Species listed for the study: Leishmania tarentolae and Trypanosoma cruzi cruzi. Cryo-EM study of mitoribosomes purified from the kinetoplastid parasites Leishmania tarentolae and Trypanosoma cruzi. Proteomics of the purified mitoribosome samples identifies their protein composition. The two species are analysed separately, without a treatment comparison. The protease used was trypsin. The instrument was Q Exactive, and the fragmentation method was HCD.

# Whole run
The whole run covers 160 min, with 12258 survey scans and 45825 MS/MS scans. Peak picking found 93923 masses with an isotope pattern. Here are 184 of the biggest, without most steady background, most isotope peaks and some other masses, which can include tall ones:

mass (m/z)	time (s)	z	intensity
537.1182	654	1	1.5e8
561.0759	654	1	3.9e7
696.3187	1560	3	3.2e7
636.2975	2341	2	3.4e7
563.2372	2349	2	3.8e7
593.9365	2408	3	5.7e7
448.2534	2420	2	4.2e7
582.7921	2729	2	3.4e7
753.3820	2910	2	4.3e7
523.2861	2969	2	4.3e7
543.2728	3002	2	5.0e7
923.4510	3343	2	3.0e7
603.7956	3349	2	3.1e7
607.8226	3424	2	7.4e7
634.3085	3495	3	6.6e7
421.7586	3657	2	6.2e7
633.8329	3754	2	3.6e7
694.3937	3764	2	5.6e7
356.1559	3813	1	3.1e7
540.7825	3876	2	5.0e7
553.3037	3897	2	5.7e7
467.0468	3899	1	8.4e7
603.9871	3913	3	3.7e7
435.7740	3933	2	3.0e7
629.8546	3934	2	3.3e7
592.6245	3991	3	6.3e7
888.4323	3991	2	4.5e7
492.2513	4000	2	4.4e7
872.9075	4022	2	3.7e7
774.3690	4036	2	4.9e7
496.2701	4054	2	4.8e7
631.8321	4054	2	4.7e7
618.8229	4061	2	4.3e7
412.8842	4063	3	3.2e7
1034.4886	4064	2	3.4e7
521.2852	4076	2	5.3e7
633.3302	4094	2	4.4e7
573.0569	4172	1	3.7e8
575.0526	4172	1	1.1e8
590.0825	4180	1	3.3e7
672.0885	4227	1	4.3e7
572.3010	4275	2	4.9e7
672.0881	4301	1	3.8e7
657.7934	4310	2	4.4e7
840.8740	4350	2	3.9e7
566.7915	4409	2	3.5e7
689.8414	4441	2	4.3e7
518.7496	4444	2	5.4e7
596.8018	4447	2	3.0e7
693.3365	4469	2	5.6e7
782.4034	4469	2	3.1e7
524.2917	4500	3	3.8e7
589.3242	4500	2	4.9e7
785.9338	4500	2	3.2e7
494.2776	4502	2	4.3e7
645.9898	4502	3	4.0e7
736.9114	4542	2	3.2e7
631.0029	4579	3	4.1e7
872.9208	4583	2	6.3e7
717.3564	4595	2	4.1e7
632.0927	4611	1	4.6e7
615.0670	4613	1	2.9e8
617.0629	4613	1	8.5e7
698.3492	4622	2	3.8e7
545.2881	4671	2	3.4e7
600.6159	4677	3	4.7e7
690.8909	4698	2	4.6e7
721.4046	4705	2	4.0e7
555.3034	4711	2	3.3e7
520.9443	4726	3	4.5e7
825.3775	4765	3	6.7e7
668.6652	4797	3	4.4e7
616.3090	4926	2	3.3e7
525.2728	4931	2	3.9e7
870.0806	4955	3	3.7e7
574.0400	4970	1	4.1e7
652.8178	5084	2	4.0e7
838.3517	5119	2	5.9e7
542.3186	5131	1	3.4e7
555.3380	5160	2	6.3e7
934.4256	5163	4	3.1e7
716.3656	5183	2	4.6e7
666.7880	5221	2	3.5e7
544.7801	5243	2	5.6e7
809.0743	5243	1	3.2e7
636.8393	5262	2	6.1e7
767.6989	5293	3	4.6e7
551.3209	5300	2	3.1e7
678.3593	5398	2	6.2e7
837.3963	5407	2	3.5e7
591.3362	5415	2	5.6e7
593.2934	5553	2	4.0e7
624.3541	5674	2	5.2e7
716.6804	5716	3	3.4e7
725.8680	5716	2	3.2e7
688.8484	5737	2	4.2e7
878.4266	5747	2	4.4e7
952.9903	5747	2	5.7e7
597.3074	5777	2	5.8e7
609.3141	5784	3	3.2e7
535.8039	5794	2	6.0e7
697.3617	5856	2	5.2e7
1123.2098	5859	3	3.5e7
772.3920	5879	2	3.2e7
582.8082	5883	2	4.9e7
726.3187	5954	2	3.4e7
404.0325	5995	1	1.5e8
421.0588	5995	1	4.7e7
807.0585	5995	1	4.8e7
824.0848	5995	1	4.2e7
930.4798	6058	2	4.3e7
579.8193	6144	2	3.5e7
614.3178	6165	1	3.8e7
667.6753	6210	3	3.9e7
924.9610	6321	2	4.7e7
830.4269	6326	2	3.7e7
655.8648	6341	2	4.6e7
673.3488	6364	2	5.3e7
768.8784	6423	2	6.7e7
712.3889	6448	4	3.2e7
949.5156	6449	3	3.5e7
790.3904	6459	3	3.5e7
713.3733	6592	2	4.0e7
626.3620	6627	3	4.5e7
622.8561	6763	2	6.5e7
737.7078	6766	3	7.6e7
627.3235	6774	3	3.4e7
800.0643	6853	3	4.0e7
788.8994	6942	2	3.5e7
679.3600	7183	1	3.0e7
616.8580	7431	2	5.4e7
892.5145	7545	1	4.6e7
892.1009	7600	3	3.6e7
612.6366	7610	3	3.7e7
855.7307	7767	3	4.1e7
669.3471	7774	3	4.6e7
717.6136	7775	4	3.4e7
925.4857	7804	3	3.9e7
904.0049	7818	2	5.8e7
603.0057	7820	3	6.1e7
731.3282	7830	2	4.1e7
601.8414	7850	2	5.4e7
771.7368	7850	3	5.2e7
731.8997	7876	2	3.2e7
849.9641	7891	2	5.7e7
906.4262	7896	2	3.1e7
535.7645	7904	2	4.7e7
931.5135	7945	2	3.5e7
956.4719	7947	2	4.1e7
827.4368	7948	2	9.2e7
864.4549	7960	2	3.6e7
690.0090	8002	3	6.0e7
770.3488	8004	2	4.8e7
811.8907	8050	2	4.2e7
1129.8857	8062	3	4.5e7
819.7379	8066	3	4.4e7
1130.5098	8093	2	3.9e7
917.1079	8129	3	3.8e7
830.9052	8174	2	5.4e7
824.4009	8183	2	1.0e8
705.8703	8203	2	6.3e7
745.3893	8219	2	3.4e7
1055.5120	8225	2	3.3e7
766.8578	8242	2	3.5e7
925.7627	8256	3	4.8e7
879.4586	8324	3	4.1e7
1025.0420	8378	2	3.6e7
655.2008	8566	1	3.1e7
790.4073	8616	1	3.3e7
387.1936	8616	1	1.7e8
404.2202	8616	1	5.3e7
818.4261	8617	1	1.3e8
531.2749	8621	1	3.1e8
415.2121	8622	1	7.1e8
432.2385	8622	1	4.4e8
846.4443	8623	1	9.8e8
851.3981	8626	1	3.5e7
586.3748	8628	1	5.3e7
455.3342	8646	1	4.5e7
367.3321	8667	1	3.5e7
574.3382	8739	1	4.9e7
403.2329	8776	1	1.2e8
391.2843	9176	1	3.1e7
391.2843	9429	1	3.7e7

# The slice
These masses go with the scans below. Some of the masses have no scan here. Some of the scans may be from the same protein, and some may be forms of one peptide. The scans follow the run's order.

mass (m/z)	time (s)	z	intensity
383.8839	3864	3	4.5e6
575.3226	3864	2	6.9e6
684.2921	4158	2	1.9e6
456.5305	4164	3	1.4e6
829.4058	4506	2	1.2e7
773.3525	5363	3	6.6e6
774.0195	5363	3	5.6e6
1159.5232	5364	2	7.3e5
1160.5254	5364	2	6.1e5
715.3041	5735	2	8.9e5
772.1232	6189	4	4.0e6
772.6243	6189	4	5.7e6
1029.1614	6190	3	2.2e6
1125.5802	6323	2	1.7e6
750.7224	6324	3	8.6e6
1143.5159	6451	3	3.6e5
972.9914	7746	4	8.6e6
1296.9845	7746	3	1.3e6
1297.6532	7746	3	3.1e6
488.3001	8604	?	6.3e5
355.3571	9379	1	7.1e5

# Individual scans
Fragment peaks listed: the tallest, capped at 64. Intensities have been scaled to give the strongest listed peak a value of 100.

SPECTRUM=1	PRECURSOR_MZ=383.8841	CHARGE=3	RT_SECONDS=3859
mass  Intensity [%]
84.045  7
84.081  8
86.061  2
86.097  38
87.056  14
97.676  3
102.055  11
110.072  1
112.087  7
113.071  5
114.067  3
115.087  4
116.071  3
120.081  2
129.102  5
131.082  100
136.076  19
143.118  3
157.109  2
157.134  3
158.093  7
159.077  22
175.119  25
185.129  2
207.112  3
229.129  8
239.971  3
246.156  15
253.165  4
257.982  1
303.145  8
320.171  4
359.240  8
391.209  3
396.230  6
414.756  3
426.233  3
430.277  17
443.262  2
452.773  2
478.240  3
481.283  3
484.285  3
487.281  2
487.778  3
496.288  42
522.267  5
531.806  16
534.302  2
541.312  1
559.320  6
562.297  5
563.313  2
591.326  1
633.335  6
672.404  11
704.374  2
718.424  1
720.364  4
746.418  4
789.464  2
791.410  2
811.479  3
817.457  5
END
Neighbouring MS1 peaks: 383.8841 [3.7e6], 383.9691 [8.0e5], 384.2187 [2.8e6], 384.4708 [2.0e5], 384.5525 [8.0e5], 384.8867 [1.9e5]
Interpreted peaks:
175.12 y1
246.16 y2
359.24 y3
430.28 y4
559.32 y5
672.40 y6
414.76 y7(2+)
496.29 y8(2+)
531.81 y9(2+)
159.08 b2
478.24 b4
591.33 b5
720.36 b6
791.41 b7
157.11 y1-H2O
158.09 y1-NH3
229.13 y2-NH3
541.31 y5-H2O
811.48 y7-NH3
487.28 y8-H2O(2+)
487.78 y8-NH3(2+)
131.08 a2
157.13 internal AI-CO
185.13 internal AI
320.17 internal YR
391.21 internal AYR
562.30 internal YRLE
84.05 imm. E-H2O
86.10 imm. L/I
102.06 imm. E
112.09 imm. R-NH3
136.08 imm. Y
Plausible peptides: {"SAYRLEAIAR": "99%"}
Source protein: Uncharacterized protein (LtaPh_1912651, A0A640KEC3)

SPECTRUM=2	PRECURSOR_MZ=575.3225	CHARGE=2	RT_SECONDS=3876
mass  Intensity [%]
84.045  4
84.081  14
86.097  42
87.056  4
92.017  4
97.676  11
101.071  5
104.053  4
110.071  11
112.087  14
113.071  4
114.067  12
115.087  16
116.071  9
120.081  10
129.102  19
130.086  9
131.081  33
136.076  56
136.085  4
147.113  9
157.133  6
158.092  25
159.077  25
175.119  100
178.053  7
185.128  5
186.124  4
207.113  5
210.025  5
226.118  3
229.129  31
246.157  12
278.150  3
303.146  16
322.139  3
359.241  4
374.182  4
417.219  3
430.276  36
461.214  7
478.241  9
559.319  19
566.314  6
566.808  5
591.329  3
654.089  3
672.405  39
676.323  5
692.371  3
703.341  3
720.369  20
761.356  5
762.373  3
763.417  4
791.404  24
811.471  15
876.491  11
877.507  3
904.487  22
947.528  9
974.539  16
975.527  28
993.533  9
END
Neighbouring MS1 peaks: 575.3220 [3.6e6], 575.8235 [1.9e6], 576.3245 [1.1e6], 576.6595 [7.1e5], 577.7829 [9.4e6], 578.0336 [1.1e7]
The same neutral mass as scan 1, at another charge and at about the same time. The peaks in common include that scan's b6, b7, y1, y2, y3, y4, y5 and y6.
Interpreted peaks:
175.12 y1
246.16 y2
359.24 y3
430.28 y4
559.32 y5
672.41 y6
159.08 b2
322.14 b3
478.24 b4
591.33 b5
720.37 b6
791.40 b7
904.49 b8
975.53 b9
158.09 y1-NH3
229.13 y2-NH3
811.47 y7-NH3
974.54 y8-NH3
461.21 b4-NH3
703.34 b6-NH3
131.08 a2
692.37 a6
876.49 a8
947.53 a9
566.31 parent-H2O(2+)
566.81 parent-NH3(2+)
157.13 internal AI-CO
185.13 internal AI
84.05 imm. E-H2O
86.10 imm. L/I
112.09 imm. R-NH3
136.08 imm. Y
Plausible peptides: {"SAYRLEAIAR": "99%"}
Source protein: Uncharacterized protein (LtaPh_1912651, A0A640KEC3)

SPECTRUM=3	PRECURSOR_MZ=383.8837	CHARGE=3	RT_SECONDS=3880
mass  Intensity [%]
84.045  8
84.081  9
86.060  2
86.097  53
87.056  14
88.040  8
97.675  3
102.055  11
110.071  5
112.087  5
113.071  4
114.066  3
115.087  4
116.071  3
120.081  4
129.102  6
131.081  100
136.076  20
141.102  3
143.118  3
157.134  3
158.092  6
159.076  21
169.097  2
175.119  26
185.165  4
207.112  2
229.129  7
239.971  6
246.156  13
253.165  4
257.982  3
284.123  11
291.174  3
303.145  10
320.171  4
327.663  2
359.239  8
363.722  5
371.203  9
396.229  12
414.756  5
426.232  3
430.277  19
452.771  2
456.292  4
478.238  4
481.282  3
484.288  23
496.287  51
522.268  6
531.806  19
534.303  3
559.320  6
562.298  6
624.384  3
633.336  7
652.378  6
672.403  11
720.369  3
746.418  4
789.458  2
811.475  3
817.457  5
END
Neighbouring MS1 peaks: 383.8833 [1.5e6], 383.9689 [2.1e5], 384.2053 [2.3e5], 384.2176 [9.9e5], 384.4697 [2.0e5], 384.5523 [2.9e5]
Same neutral mass as scan 2, in a different charge state and at about the same time. Shared peaks include that scan's b4, b6, y1, y2, y3, y4, y5 and y6.
Interpreted peaks:
175.12 y1
246.16 y2
359.24 y3
430.28 y4
559.32 y5
672.40 y6
414.76 y7(2+)
496.29 y8(2+)
531.81 y9(2+)
159.08 b2
478.24 b4
720.37 b6
158.09 y1-NH3
229.13 y2-NH3
811.48 y7-NH3
131.08 a2
320.17 internal YR
562.30 internal YRLE
84.05 imm. E-H2O
86.10 imm. L/I
102.06 imm. E
112.09 imm. R-NH3
136.08 imm. Y
Plausible peptides: {"SAYRLEAIAR": "99%"}
Source protein: Uncharacterized protein (LtaPh_1912651, A0A640KEC3)

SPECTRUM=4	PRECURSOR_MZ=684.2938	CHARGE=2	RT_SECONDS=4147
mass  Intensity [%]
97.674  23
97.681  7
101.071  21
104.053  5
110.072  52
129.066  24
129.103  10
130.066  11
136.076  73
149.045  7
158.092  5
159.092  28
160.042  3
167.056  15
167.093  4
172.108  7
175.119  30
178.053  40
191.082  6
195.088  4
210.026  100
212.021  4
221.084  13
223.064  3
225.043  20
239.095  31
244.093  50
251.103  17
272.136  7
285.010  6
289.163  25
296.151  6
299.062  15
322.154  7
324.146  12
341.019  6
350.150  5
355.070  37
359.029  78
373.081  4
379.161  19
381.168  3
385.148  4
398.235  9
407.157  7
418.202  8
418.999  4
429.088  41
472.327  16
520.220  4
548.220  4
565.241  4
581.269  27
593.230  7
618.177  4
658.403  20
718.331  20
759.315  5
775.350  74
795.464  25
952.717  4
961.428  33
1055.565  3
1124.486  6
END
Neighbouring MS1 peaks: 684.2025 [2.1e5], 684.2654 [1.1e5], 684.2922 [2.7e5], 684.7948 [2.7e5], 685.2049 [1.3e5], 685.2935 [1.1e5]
Interpreted peaks:
175.12 y1
289.16 y2
418.20 y3
581.27 y4
718.33 y5
775.35 y6
961.43 y7
1124.49 y8
129.07 b2
244.09 b3
407.16 b4
593.23 b5
158.09 y1-NH3
272.14 y2-NH3
101.07 a2
379.16 a4
565.24 a5
167.09 internal GH-CO
195.09 internal GH
322.15 internal YW-CO
350.15 internal YW
381.17 internal WGH
110.07 imm. H
136.08 imm. Y
159.09 imm. W
Plausible peptides: {"GADYWGHYENR": "99%"}
Source protein: Uncharacterized protein (LtaPh_1912651, A0A640KEC3)

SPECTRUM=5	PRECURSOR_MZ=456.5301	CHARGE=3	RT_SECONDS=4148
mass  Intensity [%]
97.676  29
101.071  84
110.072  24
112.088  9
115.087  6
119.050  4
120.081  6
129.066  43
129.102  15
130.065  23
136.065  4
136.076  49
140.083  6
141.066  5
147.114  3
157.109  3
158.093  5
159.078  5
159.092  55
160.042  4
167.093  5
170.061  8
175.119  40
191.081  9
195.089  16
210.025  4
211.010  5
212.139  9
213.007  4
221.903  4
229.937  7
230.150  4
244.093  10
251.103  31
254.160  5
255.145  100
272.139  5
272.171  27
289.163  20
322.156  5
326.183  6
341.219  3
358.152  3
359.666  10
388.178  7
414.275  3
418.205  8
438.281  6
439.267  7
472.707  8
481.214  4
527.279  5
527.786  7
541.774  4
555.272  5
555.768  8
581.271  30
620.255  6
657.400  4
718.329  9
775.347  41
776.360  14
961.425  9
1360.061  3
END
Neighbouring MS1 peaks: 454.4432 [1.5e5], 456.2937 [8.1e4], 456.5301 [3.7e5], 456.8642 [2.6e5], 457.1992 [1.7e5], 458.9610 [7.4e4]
The same neutral mass as scan 4, at another charge and at about the same time. Shared peaks include scan 4's b3, y1, y2, y3, y4, y5, y6 and y7.
Interpreted peaks:
175.12 y1
289.16 y2
418.21 y3
581.27 y4
718.33 y5
359.67 y5(2+)
775.35 y6
388.18 y6(2+)
961.43 y7
481.21 y7(2+)
620.26 y9(2+)
129.07 b2
244.09 b3
157.11 y1-H2O
158.09 y1-NH3
272.14 y2-NH3
472.71 y7-NH3(2+)
101.07 a2
167.09 internal GH-CO
195.09 internal GH
358.15 internal GHY
110.07 imm. H
112.09 imm. R-NH3
136.08 imm. Y
159.09 imm. W
Plausible peptides: {"GADYWGHYENR": "99%"}
Source protein: Uncharacterized protein (LtaPh_1912651, A0A640KEC3)

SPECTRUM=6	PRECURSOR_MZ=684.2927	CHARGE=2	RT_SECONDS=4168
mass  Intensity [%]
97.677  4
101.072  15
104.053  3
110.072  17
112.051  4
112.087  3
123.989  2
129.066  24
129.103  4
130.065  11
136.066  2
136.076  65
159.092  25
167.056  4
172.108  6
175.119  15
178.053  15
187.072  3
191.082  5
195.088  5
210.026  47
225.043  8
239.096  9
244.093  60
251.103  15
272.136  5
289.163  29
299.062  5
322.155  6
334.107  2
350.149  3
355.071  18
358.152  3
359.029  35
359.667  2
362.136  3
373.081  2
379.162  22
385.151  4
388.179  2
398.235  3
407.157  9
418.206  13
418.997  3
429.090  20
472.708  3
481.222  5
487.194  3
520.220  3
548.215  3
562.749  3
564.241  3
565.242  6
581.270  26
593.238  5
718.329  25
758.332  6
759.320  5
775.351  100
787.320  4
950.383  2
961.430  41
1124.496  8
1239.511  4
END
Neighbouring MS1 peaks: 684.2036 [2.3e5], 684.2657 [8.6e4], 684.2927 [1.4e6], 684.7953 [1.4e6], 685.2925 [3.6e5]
Same precursor as scan 4 and at about the same time. Recurring here: that scan's y1, y2, y3, y4, y5, y6, y7 and y8.
Interpreted peaks:
175.12 y1
289.16 y2
418.21 y3
581.27 y4
718.33 y5
359.67 y5(2+)
775.35 y6
388.18 y6(2+)
961.43 y7
481.22 y7(2+)
1124.50 y8
562.75 y8(2+)
1239.51 y9
129.07 b2
244.09 b3
407.16 b4
593.24 b5
787.32 b7
950.38 b8
272.14 y2-NH3
564.24 y4-NH3
472.71 y7-NH3(2+)
101.07 a2
379.16 a4
565.24 a5
759.32 a7
187.07 internal AD
195.09 internal GH
322.16 internal YW-CO
350.15 internal YW
358.15 internal GHY
487.19 internal GHYE
110.07 imm. H
112.09 imm. R-NH3
136.08 imm. Y
159.09 imm. W
Plausible peptides: {"GADYWGHYENR": "99%"}
Source protein: Uncharacterized protein (LtaPh_1912651, A0A640KEC3)

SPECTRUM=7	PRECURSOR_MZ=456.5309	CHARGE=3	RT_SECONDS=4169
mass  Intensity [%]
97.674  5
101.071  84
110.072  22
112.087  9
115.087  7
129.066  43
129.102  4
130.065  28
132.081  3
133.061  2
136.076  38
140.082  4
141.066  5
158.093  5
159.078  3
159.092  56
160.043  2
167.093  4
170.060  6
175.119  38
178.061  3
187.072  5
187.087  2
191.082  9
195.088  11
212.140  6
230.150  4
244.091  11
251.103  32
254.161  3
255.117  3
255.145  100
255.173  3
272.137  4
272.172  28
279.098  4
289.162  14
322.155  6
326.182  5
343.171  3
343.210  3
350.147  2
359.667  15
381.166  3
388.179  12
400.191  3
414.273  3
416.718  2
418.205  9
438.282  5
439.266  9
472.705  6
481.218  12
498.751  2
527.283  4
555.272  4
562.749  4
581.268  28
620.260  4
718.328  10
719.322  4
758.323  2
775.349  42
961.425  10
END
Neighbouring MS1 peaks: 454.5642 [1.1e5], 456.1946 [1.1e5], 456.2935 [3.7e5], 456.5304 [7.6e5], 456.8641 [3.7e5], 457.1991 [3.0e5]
Same neutral mass as scan 6, in a different charge state and at about the same time. Recurring here: scan 6's y4, y5, y5(2+), y6, y6(2+), y7, y7(2+) and y8(2+).
Interpreted peaks:
175.12 y1
289.16 y2
418.21 y3
581.27 y4
718.33 y5
359.67 y5(2+)
775.35 y6
388.18 y6(2+)
961.43 y7
481.22 y7(2+)
562.75 y8(2+)
620.26 y9(2+)
129.07 b2
244.09 b3
158.09 y1-NH3
272.14 y2-NH3
400.19 y3-H2O
758.32 y6-NH3
472.71 y7-NH3(2+)
101.07 a2
159.08 internal AD-CO
167.09 internal GH-CO
187.07 internal AD
195.09 internal GH
251.10 internal DY-CO
279.10 internal DY
381.17 internal WGH
110.07 imm. H
112.09 imm. R-NH3
136.08 imm. Y
159.09 imm. W
Plausible peptides: {"GADYWGHYENR": "99%"}
Source protein: Uncharacterized protein (LtaPh_1912651, A0A640KEC3)

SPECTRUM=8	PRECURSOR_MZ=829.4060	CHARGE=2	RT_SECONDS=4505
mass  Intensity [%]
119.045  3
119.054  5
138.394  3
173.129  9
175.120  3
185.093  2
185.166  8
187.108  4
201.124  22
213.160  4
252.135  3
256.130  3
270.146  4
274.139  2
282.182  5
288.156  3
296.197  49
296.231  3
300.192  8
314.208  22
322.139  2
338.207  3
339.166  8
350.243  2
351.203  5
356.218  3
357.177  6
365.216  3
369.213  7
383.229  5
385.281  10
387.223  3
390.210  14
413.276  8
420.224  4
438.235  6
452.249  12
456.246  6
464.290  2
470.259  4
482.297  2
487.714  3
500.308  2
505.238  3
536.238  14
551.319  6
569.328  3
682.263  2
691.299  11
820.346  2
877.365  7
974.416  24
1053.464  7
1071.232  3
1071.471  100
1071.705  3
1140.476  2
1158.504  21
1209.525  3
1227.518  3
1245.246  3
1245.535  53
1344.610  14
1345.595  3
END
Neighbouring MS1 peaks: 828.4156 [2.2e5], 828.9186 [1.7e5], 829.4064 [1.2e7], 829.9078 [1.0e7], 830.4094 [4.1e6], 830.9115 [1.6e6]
Interpreted peaks:
175.12 y1
390.21 y3
505.24 y4
691.30 y6
820.35 y7
877.37 y8
974.42 y9
487.71 y9(2+)
1071.47 y10
536.24 y10(2+)
1158.50 y11
1245.54 y12
1344.61 y13
201.12 b2
314.21 b3
413.28 b4
500.31 b5
1053.46 y10-H2O
1227.52 y12-H2O
296.20 b3-H2O
482.30 b5-H2O
569.33 b6-H2O
173.13 a2
385.28 a4
185.09 internal SP
185.17 internal IV-CO
187.11 internal VS
213.16 internal IV
252.14 internal PPG
256.13 internal VSS-H2O
274.14 internal VSS
282.18 internal SIV-H2O
300.19 internal SIV
339.17 internal SPPG
387.22 internal SIVS
Plausible peptides: {"LSIVSSPPGEGEDTNR": "99%"}
Source protein: Uncharacterized protein (LtaPh_1912651, A0A640KEC3)

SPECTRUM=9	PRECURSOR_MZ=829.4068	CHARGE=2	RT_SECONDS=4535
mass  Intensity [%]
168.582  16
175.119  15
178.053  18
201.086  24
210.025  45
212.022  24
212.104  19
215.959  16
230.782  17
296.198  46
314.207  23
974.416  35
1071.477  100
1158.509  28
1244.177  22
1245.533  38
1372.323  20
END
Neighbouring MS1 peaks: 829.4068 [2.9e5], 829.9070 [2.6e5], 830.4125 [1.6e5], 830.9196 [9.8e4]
The same precursor as scan 8. The peaks in common include scan 8's b3, y1, y9, y10, y11 and y12.
Interpreted peaks:
175.12 y1
974.42 y9
1071.48 y10
1158.51 y11
1245.53 y12
314.21 b3
296.20 b3-H2O
Plausible peptides: {"LSIVSSPPGEGEDTNR": "90%"}
Source protein: Uncharacterized protein (LtaPh_1912651, A0A640KEC3)

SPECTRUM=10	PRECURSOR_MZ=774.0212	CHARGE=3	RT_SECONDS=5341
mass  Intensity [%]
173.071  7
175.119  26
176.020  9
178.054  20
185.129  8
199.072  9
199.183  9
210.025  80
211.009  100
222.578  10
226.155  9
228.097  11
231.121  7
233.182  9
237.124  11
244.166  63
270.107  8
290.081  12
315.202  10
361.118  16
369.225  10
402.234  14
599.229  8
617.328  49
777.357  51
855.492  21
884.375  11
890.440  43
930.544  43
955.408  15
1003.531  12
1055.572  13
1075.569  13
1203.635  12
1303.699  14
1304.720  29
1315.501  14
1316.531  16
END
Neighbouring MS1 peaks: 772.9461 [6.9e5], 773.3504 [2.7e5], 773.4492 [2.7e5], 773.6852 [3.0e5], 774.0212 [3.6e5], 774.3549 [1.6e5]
Interpreted peaks:
244.17 y2
315.20 y3
402.23 y4
617.33 y7
777.36 y8
890.44 y9
1003.53 y10
884.38 b9
955.41 b10
226.16 y2-H2O
228.10 b3-H2O
361.12 internal EAC(+57.02)
Plausible peptides: {"ASSSEHVGEAC(+57.02)EALLC(+57.02)GASSAPK via the M+2 peak": "90%"}
Source protein: Uncharacterized protein (LtaPh_1912651, A0A640KEC3)

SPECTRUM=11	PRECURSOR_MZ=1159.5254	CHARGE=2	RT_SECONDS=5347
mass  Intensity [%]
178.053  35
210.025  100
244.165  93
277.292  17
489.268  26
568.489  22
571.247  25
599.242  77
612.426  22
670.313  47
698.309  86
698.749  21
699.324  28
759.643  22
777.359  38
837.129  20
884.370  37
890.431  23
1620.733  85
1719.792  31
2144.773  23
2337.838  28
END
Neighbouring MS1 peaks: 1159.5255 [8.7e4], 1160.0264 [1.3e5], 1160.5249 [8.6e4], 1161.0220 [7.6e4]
Interpreted peaks:
244.17 y2
489.27 y5
777.36 y8
890.43 y9
1620.73 y16
1719.79 y17
599.24 b6
698.31 b7
884.37 b9
571.25 a6
670.31 a7
Plausible peptides: {"ASSSEHVGEAC(+57.02)EALLC(+57.02)GASSAPK": "90%"}
Source protein: Uncharacterized protein (LtaPh_1912651, A0A640KEC3)

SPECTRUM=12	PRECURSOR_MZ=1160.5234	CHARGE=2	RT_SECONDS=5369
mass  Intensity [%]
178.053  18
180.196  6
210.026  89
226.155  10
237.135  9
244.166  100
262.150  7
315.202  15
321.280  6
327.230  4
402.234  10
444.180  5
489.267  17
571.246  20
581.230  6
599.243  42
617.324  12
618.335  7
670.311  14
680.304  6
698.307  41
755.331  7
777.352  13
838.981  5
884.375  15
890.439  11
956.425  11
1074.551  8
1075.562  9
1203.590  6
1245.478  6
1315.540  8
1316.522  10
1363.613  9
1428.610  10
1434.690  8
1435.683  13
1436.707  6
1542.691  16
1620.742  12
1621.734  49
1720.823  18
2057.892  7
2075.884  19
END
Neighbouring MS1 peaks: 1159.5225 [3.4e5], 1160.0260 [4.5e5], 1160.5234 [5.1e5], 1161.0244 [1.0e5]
Interpreted peaks:
244.17 y2
315.20 y3
402.23 y4
489.27 y5
617.32 y7
777.35 y8
890.44 y9
1074.55 y11
1203.59 y12
1363.61 y13
1434.69 y14
1620.74 y16
599.24 b6
698.31 b7
755.33 b8
884.38 b9
1315.54 b13
1428.61 b14
226.16 y2-H2O
444.18 b5-H2O
581.23 b6-H2O
680.30 b7-H2O
571.25 a6
670.31 a7
237.14 internal HV
1075.56 y11 13C
1435.68 y14 13C
1621.73 y16 13C
Plausible peptides: {"ASSSEHVGEAC(+57.02)EALLC(+57.02)GASSAPK via the M+2 peak": "99%"}
Source protein: Uncharacterized protein (LtaPh_1912651, A0A640KEC3)

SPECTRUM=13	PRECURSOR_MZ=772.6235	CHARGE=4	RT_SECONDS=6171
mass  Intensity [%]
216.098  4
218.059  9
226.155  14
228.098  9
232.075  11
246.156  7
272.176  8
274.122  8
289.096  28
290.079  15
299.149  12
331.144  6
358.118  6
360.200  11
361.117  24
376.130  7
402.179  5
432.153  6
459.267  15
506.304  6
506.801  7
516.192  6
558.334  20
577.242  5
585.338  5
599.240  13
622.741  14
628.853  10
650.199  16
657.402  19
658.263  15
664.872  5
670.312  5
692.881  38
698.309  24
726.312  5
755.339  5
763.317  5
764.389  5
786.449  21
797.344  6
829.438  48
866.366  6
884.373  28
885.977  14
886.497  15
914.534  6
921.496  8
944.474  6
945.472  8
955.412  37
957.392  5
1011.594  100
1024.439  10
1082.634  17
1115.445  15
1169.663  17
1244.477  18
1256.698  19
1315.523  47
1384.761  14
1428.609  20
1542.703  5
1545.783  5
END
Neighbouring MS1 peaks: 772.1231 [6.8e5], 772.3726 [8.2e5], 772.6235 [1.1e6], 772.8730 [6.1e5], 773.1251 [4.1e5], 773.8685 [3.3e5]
Interpreted peaks:
246.16 y2
360.20 y3
459.27 y4
558.33 y5
657.40 y6
786.45 y7
914.53 y8
1011.59 y9
506.30 y9(2+)
1082.63 y10
1169.66 y11
585.34 y11(2+)
1256.70 y12
628.85 y12(2+)
1384.76 y14
692.88 y14(2+)
829.44 y16(2+)
885.98 y17(2+)
921.50 y18(2+)
599.24 b6
698.31 b7
755.34 b8
884.37 b9
955.41 b10
1115.45 b11
1244.48 b12
622.74 b12(2+)
1315.52 b13
658.26 b13(2+)
1428.61 b14
764.39 y15-NH3(2+)
228.10 b3-H2O
866.37 b9-H2O
670.31 a7
216.10 internal GAS
218.06 internal C(+57.02)G
226.16 internal PK
232.08 internal AC(+57.02)
274.12 internal LC(+57.02)
289.10 internal C(+57.02)GA
290.08 internal C(+57.02)E
331.14 internal LC(+57.02)G
361.12 internal EAC(+57.02)
376.13 internal C(+57.02)GAS
402.18 internal LC(+57.02)GA
432.15 internal AC(+57.02)EA
506.80 y9(2+) 13C
Plausible peptides: {"ASSSEHVGEAC(+57.02)EALLC(+57.02)GASSAPKEVVVNAR via the M+2 peak": "99%"}
Source protein: Uncharacterized protein (LtaPh_1912651, A0A640KEC3)

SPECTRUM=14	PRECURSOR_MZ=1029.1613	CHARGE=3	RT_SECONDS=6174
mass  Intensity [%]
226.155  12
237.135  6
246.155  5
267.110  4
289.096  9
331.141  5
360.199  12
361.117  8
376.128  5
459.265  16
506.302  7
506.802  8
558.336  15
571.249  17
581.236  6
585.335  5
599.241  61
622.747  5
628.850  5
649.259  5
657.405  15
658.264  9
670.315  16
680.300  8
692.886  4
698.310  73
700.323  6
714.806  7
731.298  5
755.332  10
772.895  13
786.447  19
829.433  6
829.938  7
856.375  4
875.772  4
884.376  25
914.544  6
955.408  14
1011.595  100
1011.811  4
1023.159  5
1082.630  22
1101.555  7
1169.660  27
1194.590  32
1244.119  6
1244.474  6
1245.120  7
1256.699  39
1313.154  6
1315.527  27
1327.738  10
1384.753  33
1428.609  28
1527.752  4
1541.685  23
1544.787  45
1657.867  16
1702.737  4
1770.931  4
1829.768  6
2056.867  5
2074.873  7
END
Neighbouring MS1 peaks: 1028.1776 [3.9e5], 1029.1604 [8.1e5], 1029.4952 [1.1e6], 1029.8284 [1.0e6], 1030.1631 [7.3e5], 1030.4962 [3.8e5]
Compared with scan 11, the neutral mass is about 767.43 Da heavier. The peaks in common include that scan's b6, b7 and b9. Moved by the same mass: that scan's y2 to 1011.60 (y9 here), y5 to 1256.70 (y12 here), y8 to 1544.79 (y15 here), y9 to 1657.87 (y16 here).
Interpreted peaks:
246.16 y2
360.20 y3
459.27 y4
558.34 y5
657.41 y6
786.45 y7
914.54 y8
1011.60 y9
506.30 y9(2+)
1082.63 y10
1169.66 y11
585.34 y11(2+)
1256.70 y12
628.85 y12(2+)
1327.74 y13
1384.75 y14
692.89 y14(2+)
1544.79 y15
772.90 y15(2+)
1657.87 y16
829.43 y16(2+)
1770.93 y17
1101.56 y21(2+)
1194.59 y23(2+)
1244.12 y24(2+)
599.24 b6
698.31 b7
755.33 b8
884.38 b9
955.41 b10
1244.47 b12
622.75 b12(2+)
1315.53 b13
658.26 b13(2+)
1428.61 b14
714.81 b14(2+)
1541.69 b15
1829.77 b18
2074.87 b21
1527.75 y15-NH3
581.24 b6-H2O
680.30 b7-H2O
649.26 b13-H2O(2+)
2056.87 b21-H2O
571.25 a6
670.32 a7
856.38 a9
1023.16 parent-H2O(3+)
226.16 internal PK
237.14 internal HV
267.11 internal EH
289.10 internal C(+57.02)GA
331.14 internal LC(+57.02)G
361.12 internal EAC(+57.02)
376.13 internal C(+57.02)GAS
506.80 y9(2+) 13C
829.94 y16(2+) 13C
Plausible peptides: {"ASSSEHVGEAC(+57.02)EALLC(+57.02)GASSAPKEVVVNAR": "99%"}
Source protein: Uncharacterized protein (LtaPh_1912651, A0A640KEC3)

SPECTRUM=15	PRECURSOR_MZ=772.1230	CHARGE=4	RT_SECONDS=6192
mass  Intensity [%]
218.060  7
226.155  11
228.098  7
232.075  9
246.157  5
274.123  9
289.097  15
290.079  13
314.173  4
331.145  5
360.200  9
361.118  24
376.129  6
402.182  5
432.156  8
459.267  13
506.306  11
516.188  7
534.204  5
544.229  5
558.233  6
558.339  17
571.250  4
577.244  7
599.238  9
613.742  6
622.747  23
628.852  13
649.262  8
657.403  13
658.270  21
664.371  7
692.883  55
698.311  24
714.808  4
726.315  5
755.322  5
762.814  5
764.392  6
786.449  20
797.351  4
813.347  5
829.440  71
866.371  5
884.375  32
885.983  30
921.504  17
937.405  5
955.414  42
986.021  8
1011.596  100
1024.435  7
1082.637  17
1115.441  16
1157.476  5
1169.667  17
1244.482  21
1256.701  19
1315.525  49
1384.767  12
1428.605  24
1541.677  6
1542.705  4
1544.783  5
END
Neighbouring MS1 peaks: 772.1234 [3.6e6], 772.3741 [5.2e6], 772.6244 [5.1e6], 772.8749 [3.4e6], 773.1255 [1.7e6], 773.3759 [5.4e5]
The same neutral mass as scan 14, in a different charge state and at about the same time. The peaks in common include scan 14's y10, y11, y12, y12(2+), y14, y14(2+), y15 and y16(2+).
Interpreted peaks:
246.16 y2
360.20 y3
459.27 y4
558.34 y5
657.40 y6
786.45 y7
1011.60 y9
506.31 y9(2+)
1082.64 y10
1169.67 y11
1256.70 y12
628.85 y12(2+)
664.37 y13(2+)
1384.77 y14
692.88 y14(2+)
1544.78 y15
829.44 y16(2+)
885.98 y17(2+)
921.50 y18(2+)
986.02 y19(2+)
599.24 b6
698.31 b7
755.32 b8
884.38 b9
955.41 b10
1115.44 b11
558.23 b11(2+)
1244.48 b12
622.75 b12(2+)
1315.53 b13
658.27 b13(2+)
1428.61 b14
714.81 b14(2+)
1541.68 b15
764.39 y15-NH3(2+)
228.10 b3-H2O
866.37 b9-H2O
937.41 b10-H2O
613.74 b12-H2O(2+)
649.26 b13-H2O(2+)
571.25 a6
218.06 internal C(+57.02)G
226.16 internal PK
232.08 internal AC(+57.02)
274.12 internal LC(+57.02)
289.10 internal C(+57.02)GA
290.08 internal C(+57.02)E
314.17 internal EAL
331.15 internal LC(+57.02)G
361.12 internal EAC(+57.02)
376.13 internal C(+57.02)GAS
402.18 internal LC(+57.02)GA
432.16 internal AC(+57.02)EA
Plausible peptides: {"ASSSEHVGEAC(+57.02)EALLC(+57.02)GASSAPKEVVVNAR": "99%"}
Source protein: Uncharacterized protein (LtaPh_1912651, A0A640KEC3)

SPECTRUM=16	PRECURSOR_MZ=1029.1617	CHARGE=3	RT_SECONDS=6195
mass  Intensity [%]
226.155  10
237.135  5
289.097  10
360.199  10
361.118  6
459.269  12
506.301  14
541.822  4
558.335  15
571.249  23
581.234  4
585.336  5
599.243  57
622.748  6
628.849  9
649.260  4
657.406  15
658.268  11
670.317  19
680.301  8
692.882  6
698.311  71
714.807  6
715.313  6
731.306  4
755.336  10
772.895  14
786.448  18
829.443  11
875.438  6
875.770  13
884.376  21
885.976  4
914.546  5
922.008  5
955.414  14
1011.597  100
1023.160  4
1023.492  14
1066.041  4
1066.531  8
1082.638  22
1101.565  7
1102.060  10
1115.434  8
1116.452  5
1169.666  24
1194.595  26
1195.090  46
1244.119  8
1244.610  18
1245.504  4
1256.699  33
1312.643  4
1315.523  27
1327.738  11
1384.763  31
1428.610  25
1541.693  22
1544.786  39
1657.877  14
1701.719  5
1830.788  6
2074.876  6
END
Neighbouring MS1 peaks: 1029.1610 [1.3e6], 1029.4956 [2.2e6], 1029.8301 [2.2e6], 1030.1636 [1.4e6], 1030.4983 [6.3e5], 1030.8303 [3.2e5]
Same neutral mass as scan 15, at another charge and at about the same time. The peaks in common include that scan's y11, y12, y12(2+), y14, y14(2+), y15, y16(2+) and y17(2+).
Interpreted peaks:
360.20 y3
459.27 y4
558.34 y5
657.41 y6
786.45 y7
914.55 y8
1011.60 y9
506.30 y9(2+)
1082.64 y10
541.82 y10(2+)
1169.67 y11
585.34 y11(2+)
1256.70 y12
628.85 y12(2+)
1327.74 y13
1384.76 y14
692.88 y14(2+)
1544.79 y15
772.90 y15(2+)
1657.88 y16
829.44 y16(2+)
885.98 y17(2+)
1066.04 y20(2+)
1101.57 y21(2+)
1194.60 y23(2+)
1244.12 y24(2+)
1312.64 y25(2+)
599.24 b6
698.31 b7
755.34 b8
884.38 b9
955.41 b10
1115.43 b11
622.75 b12(2+)
1315.52 b13
658.27 b13(2+)
1428.61 b14
714.81 b14(2+)
1541.69 b15
1701.72 b16
2074.88 b21
581.23 b6-H2O
680.30 b7-H2O
649.26 b13-H2O(2+)
571.25 a6
670.32 a7
1023.16 parent-H2O(3+)
1023.49 parent-NH3(3+)
226.16 internal PK
237.14 internal HV
289.10 internal C(+57.02)GA
361.12 internal EAC(+57.02)
715.31 b14(2+) 13C
1102.06 y21(2+) 13C
1195.09 y23(2+) 13C
1244.61 y24(2+) 13C
Plausible peptides: {"ASSSEHVGEAC(+57.02)EALLC(+57.02)GASSAPKEVVVNAR": "99%"}
Source protein: Uncharacterized protein (LtaPh_1912651, A0A640KEC3)

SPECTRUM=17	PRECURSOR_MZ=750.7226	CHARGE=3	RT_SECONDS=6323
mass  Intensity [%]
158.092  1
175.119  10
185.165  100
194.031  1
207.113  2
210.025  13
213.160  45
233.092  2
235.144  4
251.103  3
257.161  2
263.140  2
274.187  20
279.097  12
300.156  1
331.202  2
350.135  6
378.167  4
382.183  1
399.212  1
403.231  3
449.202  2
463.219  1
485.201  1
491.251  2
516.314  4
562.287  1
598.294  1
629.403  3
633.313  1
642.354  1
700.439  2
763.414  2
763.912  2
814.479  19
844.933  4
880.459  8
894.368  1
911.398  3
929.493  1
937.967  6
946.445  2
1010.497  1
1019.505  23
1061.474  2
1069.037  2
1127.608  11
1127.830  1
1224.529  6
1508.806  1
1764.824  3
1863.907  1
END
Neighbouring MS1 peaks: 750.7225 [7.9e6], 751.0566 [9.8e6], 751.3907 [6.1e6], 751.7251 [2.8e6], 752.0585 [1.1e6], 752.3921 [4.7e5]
Interpreted peaks:
175.12 y1
274.19 y2
403.23 y3
516.31 y4
629.40 y5
700.44 y6
814.48 y7
1127.61 y10
642.35 y11(2+)
763.41 y13(2+)
844.93 y14(2+)
880.46 y15(2+)
937.97 y16(2+)
1019.51 y17(2+)
1069.04 y18(2+)
213.16 b2
491.25 b4
562.29 b5
158.09 y1-NH3
257.16 y2-NH3
1010.50 y17-H2O(2+)
185.17 a2
235.14 internal VY-CO
251.10 internal YD-CO
263.14 internal VY
279.10 internal YD
350.14 internal YDA
378.17 internal VYD
399.21 internal NQR
449.20 internal VYDA
763.91 y13(2+) 13C
Plausible peptides: {"IVYDAYNQRPTDNALLEVR": "99%"}
Source protein: Uncharacterized protein (LtaPh_1912651, A0A640KEC3)

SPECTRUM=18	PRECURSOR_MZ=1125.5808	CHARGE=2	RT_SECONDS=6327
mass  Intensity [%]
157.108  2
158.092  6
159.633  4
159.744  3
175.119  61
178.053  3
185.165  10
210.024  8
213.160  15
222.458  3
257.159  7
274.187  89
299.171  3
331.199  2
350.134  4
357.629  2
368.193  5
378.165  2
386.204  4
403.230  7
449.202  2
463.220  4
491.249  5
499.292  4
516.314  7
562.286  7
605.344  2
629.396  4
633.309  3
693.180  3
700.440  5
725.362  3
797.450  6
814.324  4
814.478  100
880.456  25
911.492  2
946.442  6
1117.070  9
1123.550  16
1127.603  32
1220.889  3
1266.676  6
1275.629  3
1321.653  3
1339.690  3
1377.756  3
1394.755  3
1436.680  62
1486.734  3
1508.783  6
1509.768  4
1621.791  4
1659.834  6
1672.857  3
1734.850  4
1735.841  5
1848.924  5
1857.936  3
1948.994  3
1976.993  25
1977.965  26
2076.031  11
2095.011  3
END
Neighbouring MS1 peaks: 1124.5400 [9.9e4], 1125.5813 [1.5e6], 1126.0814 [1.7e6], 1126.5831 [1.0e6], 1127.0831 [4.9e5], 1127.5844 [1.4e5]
The same neutral mass as scan 17, in a different charge state and at about the same time. The peaks in common include that scan's y2, y3, y4, y5, y6, y7, y10 and y15(2+).
Interpreted peaks:
175.12 y1
274.19 y2
403.23 y3
516.31 y4
629.40 y5
700.44 y6
814.48 y7
1127.60 y10
880.46 y15(2+)
213.16 b2
491.25 b4
562.29 b5
1123.55 b9
1321.65 b11
1436.68 b12
1734.85 b15
1976.99 b17
2076.03 b18
157.11 y1-H2O
158.09 y1-NH3
257.16 y2-NH3
386.20 y3-NH3
499.29 y4-NH3
797.45 y7-NH3
911.49 y8-H2O
1266.68 y11-NH3
1394.76 y12-NH3
1508.78 y13-NH3
185.17 a2
1117.07 parent-NH3(2+)
299.17 internal NAL
350.13 internal YDA
378.17 internal VYD
449.20 internal VYDA
1735.84 b15 13C
Plausible peptides: {"IVYDAYNQRPTDNALLEVR": "99%"}
Source protein: Uncharacterized protein (LtaPh_1912651, A0A640KEC3)

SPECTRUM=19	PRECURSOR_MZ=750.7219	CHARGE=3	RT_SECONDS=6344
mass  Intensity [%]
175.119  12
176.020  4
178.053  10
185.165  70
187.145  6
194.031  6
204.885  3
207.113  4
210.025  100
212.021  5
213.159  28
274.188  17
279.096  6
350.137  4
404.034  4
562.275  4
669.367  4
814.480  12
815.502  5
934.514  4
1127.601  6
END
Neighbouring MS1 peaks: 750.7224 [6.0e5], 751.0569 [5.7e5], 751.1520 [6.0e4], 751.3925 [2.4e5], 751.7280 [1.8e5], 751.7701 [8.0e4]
The same precursor as scan 17 and at about the same time. The peaks in common include scan 17's b2, y1, y2, y7 and y10.
Interpreted peaks:
175.12 y1
274.19 y2
814.48 y7
1127.60 y10
213.16 b2
562.28 b9(2+)
185.17 a2
279.10 internal YD
350.14 internal YDA
Plausible peptides: {"IVYDAYNQRPTDNALLEVR": "90%"}
Source protein: Uncharacterized protein (LtaPh_1912651, A0A640KEC3)

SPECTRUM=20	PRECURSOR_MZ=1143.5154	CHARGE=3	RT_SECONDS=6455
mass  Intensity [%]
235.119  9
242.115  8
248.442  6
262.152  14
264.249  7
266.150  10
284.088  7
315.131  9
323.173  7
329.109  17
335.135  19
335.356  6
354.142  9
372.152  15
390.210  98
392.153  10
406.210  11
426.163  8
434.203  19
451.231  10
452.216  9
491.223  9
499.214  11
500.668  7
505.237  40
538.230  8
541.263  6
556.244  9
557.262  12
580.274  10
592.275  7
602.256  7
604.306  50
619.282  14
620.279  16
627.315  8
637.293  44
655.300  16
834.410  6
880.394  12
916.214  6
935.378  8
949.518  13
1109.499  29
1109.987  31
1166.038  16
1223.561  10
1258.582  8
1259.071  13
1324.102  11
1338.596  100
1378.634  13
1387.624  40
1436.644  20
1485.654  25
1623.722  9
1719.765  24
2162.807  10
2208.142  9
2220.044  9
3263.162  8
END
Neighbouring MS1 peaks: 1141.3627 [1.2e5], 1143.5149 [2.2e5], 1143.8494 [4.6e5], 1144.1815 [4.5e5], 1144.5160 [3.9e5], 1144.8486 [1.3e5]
Interpreted peaks:
262.15 y2
390.21 y3
505.24 y4
604.31 y5
1338.60 y12
1485.65 y13
1719.77 y15
1109.50 y20(2+)
1166.04 y21(2+)
1223.56 y22(2+)
1259.07 y23(2+)
1387.62 y26(2+)
315.13 b3
372.15 b4
556.24 b6
655.30 b7
354.14 b4-H2O
538.23 b6-H2O
637.29 b7-H2O
627.32 a7
235.12 internal PH
242.12 internal GPS
335.14 internal GNY
499.21 internal PASEN
541.26 internal PSVGAE
Plausible peptides: {"ADQGPSVGAEADLPASENPHFPTGNYSDVN(+0.98)QSR": "90%"}
Source protein: Uncharacterized protein (LtaPh_1912651, A0A640KEC3)

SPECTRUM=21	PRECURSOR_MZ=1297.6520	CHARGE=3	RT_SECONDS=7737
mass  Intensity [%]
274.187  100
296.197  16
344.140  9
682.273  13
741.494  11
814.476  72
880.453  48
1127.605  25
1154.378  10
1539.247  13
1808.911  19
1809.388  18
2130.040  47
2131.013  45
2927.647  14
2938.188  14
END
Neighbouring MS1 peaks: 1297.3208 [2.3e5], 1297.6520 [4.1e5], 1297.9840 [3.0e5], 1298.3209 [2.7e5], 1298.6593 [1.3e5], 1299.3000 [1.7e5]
Interpreted peaks:
274.19 y2
814.48 y7
1127.61 y10
880.45 y15(2+)
2130.04 b20
296.20 b3-H2O
Plausible peptides: {"LSIVSSPPGEGEDTNRIVYDAYNQRPTDNALLEVR via the M+2 peak": "55%"}
Source protein: Uncharacterized protein (LtaPh_1912651, A0A640KEC3), if the peptide is right

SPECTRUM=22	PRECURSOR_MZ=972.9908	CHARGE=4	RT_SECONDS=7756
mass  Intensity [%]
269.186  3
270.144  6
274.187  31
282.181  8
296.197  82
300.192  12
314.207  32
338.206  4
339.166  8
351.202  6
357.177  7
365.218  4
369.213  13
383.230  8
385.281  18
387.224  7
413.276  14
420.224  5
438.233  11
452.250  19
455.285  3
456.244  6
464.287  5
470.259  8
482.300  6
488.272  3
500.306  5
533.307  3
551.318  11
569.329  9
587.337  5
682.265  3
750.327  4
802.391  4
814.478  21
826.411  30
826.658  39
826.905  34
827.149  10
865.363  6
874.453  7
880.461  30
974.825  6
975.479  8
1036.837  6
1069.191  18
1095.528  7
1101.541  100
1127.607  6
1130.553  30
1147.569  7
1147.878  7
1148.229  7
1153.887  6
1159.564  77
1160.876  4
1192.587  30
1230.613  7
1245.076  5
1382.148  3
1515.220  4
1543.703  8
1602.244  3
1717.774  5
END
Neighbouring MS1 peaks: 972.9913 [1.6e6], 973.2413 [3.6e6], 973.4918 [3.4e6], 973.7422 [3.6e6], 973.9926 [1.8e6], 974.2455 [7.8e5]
Relative to scan 18, the neutral mass is about 1638.79 Da heavier. The peaks in common include scan 18's y2, y7, y10 and y15(2+).
Interpreted peaks:
274.19 y2
814.48 y7
1127.61 y10
880.46 y15(2+)
874.45 y22(3+)
974.83 y25(3+)
1036.84 y27(3+)
1069.19 y28(3+)
1101.54 y29(3+)
1130.55 y30(3+)
1159.56 y31(3+)
1192.59 y32(3+)
314.21 b3
413.28 b4
500.31 b5
587.34 b6
296.20 b3-H2O
482.30 b5-H2O
569.33 b6-H2O
385.28 a4
282.18 internal SIV-H2O
300.19 internal SIV
339.17 internal SPPG
387.22 internal SIVS
455.29 internal LLEV
Plausible peptides: {"LSIVSSPPGEGEDTNRIVYDAYNQRPTDNALLEVR": "90%"}
Source protein: Uncharacterized protein (LtaPh_1912651, A0A640KEC3)

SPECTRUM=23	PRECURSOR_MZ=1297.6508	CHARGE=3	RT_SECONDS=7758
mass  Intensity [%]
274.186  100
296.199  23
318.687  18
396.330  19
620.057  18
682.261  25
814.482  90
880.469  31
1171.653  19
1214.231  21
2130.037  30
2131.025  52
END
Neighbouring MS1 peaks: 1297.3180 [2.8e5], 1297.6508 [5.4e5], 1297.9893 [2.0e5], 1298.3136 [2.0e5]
Interpreted peaks:
274.19 y2
814.48 y7
880.47 y15(2+)
2130.04 b20
296.20 b3-H2O
2131.03 b20 13C
Plausible peptides: {"LSIVSSPPGEGEDTNRIVYDAYNQRPTDNALLEVR via the M+2 peak": "55%"}
Source protein: Uncharacterized protein (LtaPh_1912651, A0A640KEC3), if the peptide is right

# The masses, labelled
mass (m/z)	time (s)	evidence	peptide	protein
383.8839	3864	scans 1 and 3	SAYRLEAIAR	Uncharacterized protein (A0A640KEC3)
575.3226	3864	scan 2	SAYRLEAIAR	Uncharacterized protein (A0A640KEC3)
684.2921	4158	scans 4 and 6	GADYWGHYENR	Uncharacterized protein (A0A640KEC3)
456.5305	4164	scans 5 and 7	GADYWGHYENR	Uncharacterized protein (A0A640KEC3)
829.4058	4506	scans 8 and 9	LSIVSSPPGEGEDTNR	Uncharacterized protein (A0A640KEC3)
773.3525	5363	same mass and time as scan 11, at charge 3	ASSSEHVGEAC(+57.02)EALLC(+57.02)GASSAPK	Uncharacterized protein (A0A640KEC3)
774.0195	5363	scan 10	ASSSEHVGEAC(+57.02)EALLC(+57.02)GASSAPK via the M+2 peak	Uncharacterized protein (A0A640KEC3)
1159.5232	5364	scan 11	ASSSEHVGEAC(+57.02)EALLC(+57.02)GASSAPK	Uncharacterized protein (A0A640KEC3)
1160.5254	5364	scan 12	ASSSEHVGEAC(+57.02)EALLC(+57.02)GASSAPK via the M+2 peak	Uncharacterized protein (A0A640KEC3)
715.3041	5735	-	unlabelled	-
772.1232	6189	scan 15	ASSSEHVGEAC(+57.02)EALLC(+57.02)GASSAPKEVVVNAR	Uncharacterized protein (A0A640KEC3)
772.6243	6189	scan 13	ASSSEHVGEAC(+57.02)EALLC(+57.02)GASSAPKEVVVNAR via the M+2 peak	Uncharacterized protein (A0A640KEC3)
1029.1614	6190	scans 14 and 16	ASSSEHVGEAC(+57.02)EALLC(+57.02)GASSAPKEVVVNAR	Uncharacterized protein (A0A640KEC3)
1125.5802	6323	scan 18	IVYDAYNQRPTDNALLEVR	Uncharacterized protein (A0A640KEC3)
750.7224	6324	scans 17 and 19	IVYDAYNQRPTDNALLEVR	Uncharacterized protein (A0A640KEC3)
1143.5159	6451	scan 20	ADQGPSVGAEADLPASENPHFPTGNYSDVN(+0.98)QSR	Uncharacterized protein (A0A640KEC3)
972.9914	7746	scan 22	LSIVSSPPGEGEDTNRIVYDAYNQRPTDNALLEVR	Uncharacterized protein (A0A640KEC3)
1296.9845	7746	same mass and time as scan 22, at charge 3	LSIVSSPPGEGEDTNRIVYDAYNQRPTDNALLEVR	Uncharacterized protein (A0A640KEC3)
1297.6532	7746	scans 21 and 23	LSIVSSPPGEGEDTNRIVYDAYNQRPTDNALLEVR via the M+2 peak (uncertain)	Uncharacterized protein (A0A640KEC3), if the peptide is right
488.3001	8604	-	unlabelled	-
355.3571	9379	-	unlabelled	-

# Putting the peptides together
- Scans 1, 2, 3, 4, 5, 6, 7, 8, 9, 10, 11, 12, 13, 14, 15, 16, 17, 18, 19, 20 and 22: 8 peptides of Uncharacterized protein (LtaPh_1912651, A0A640KEC3). These scans cover residues 338-400, 407-452 and 459-468 of its 915 residues. Scans 21 and 23 may belong here too.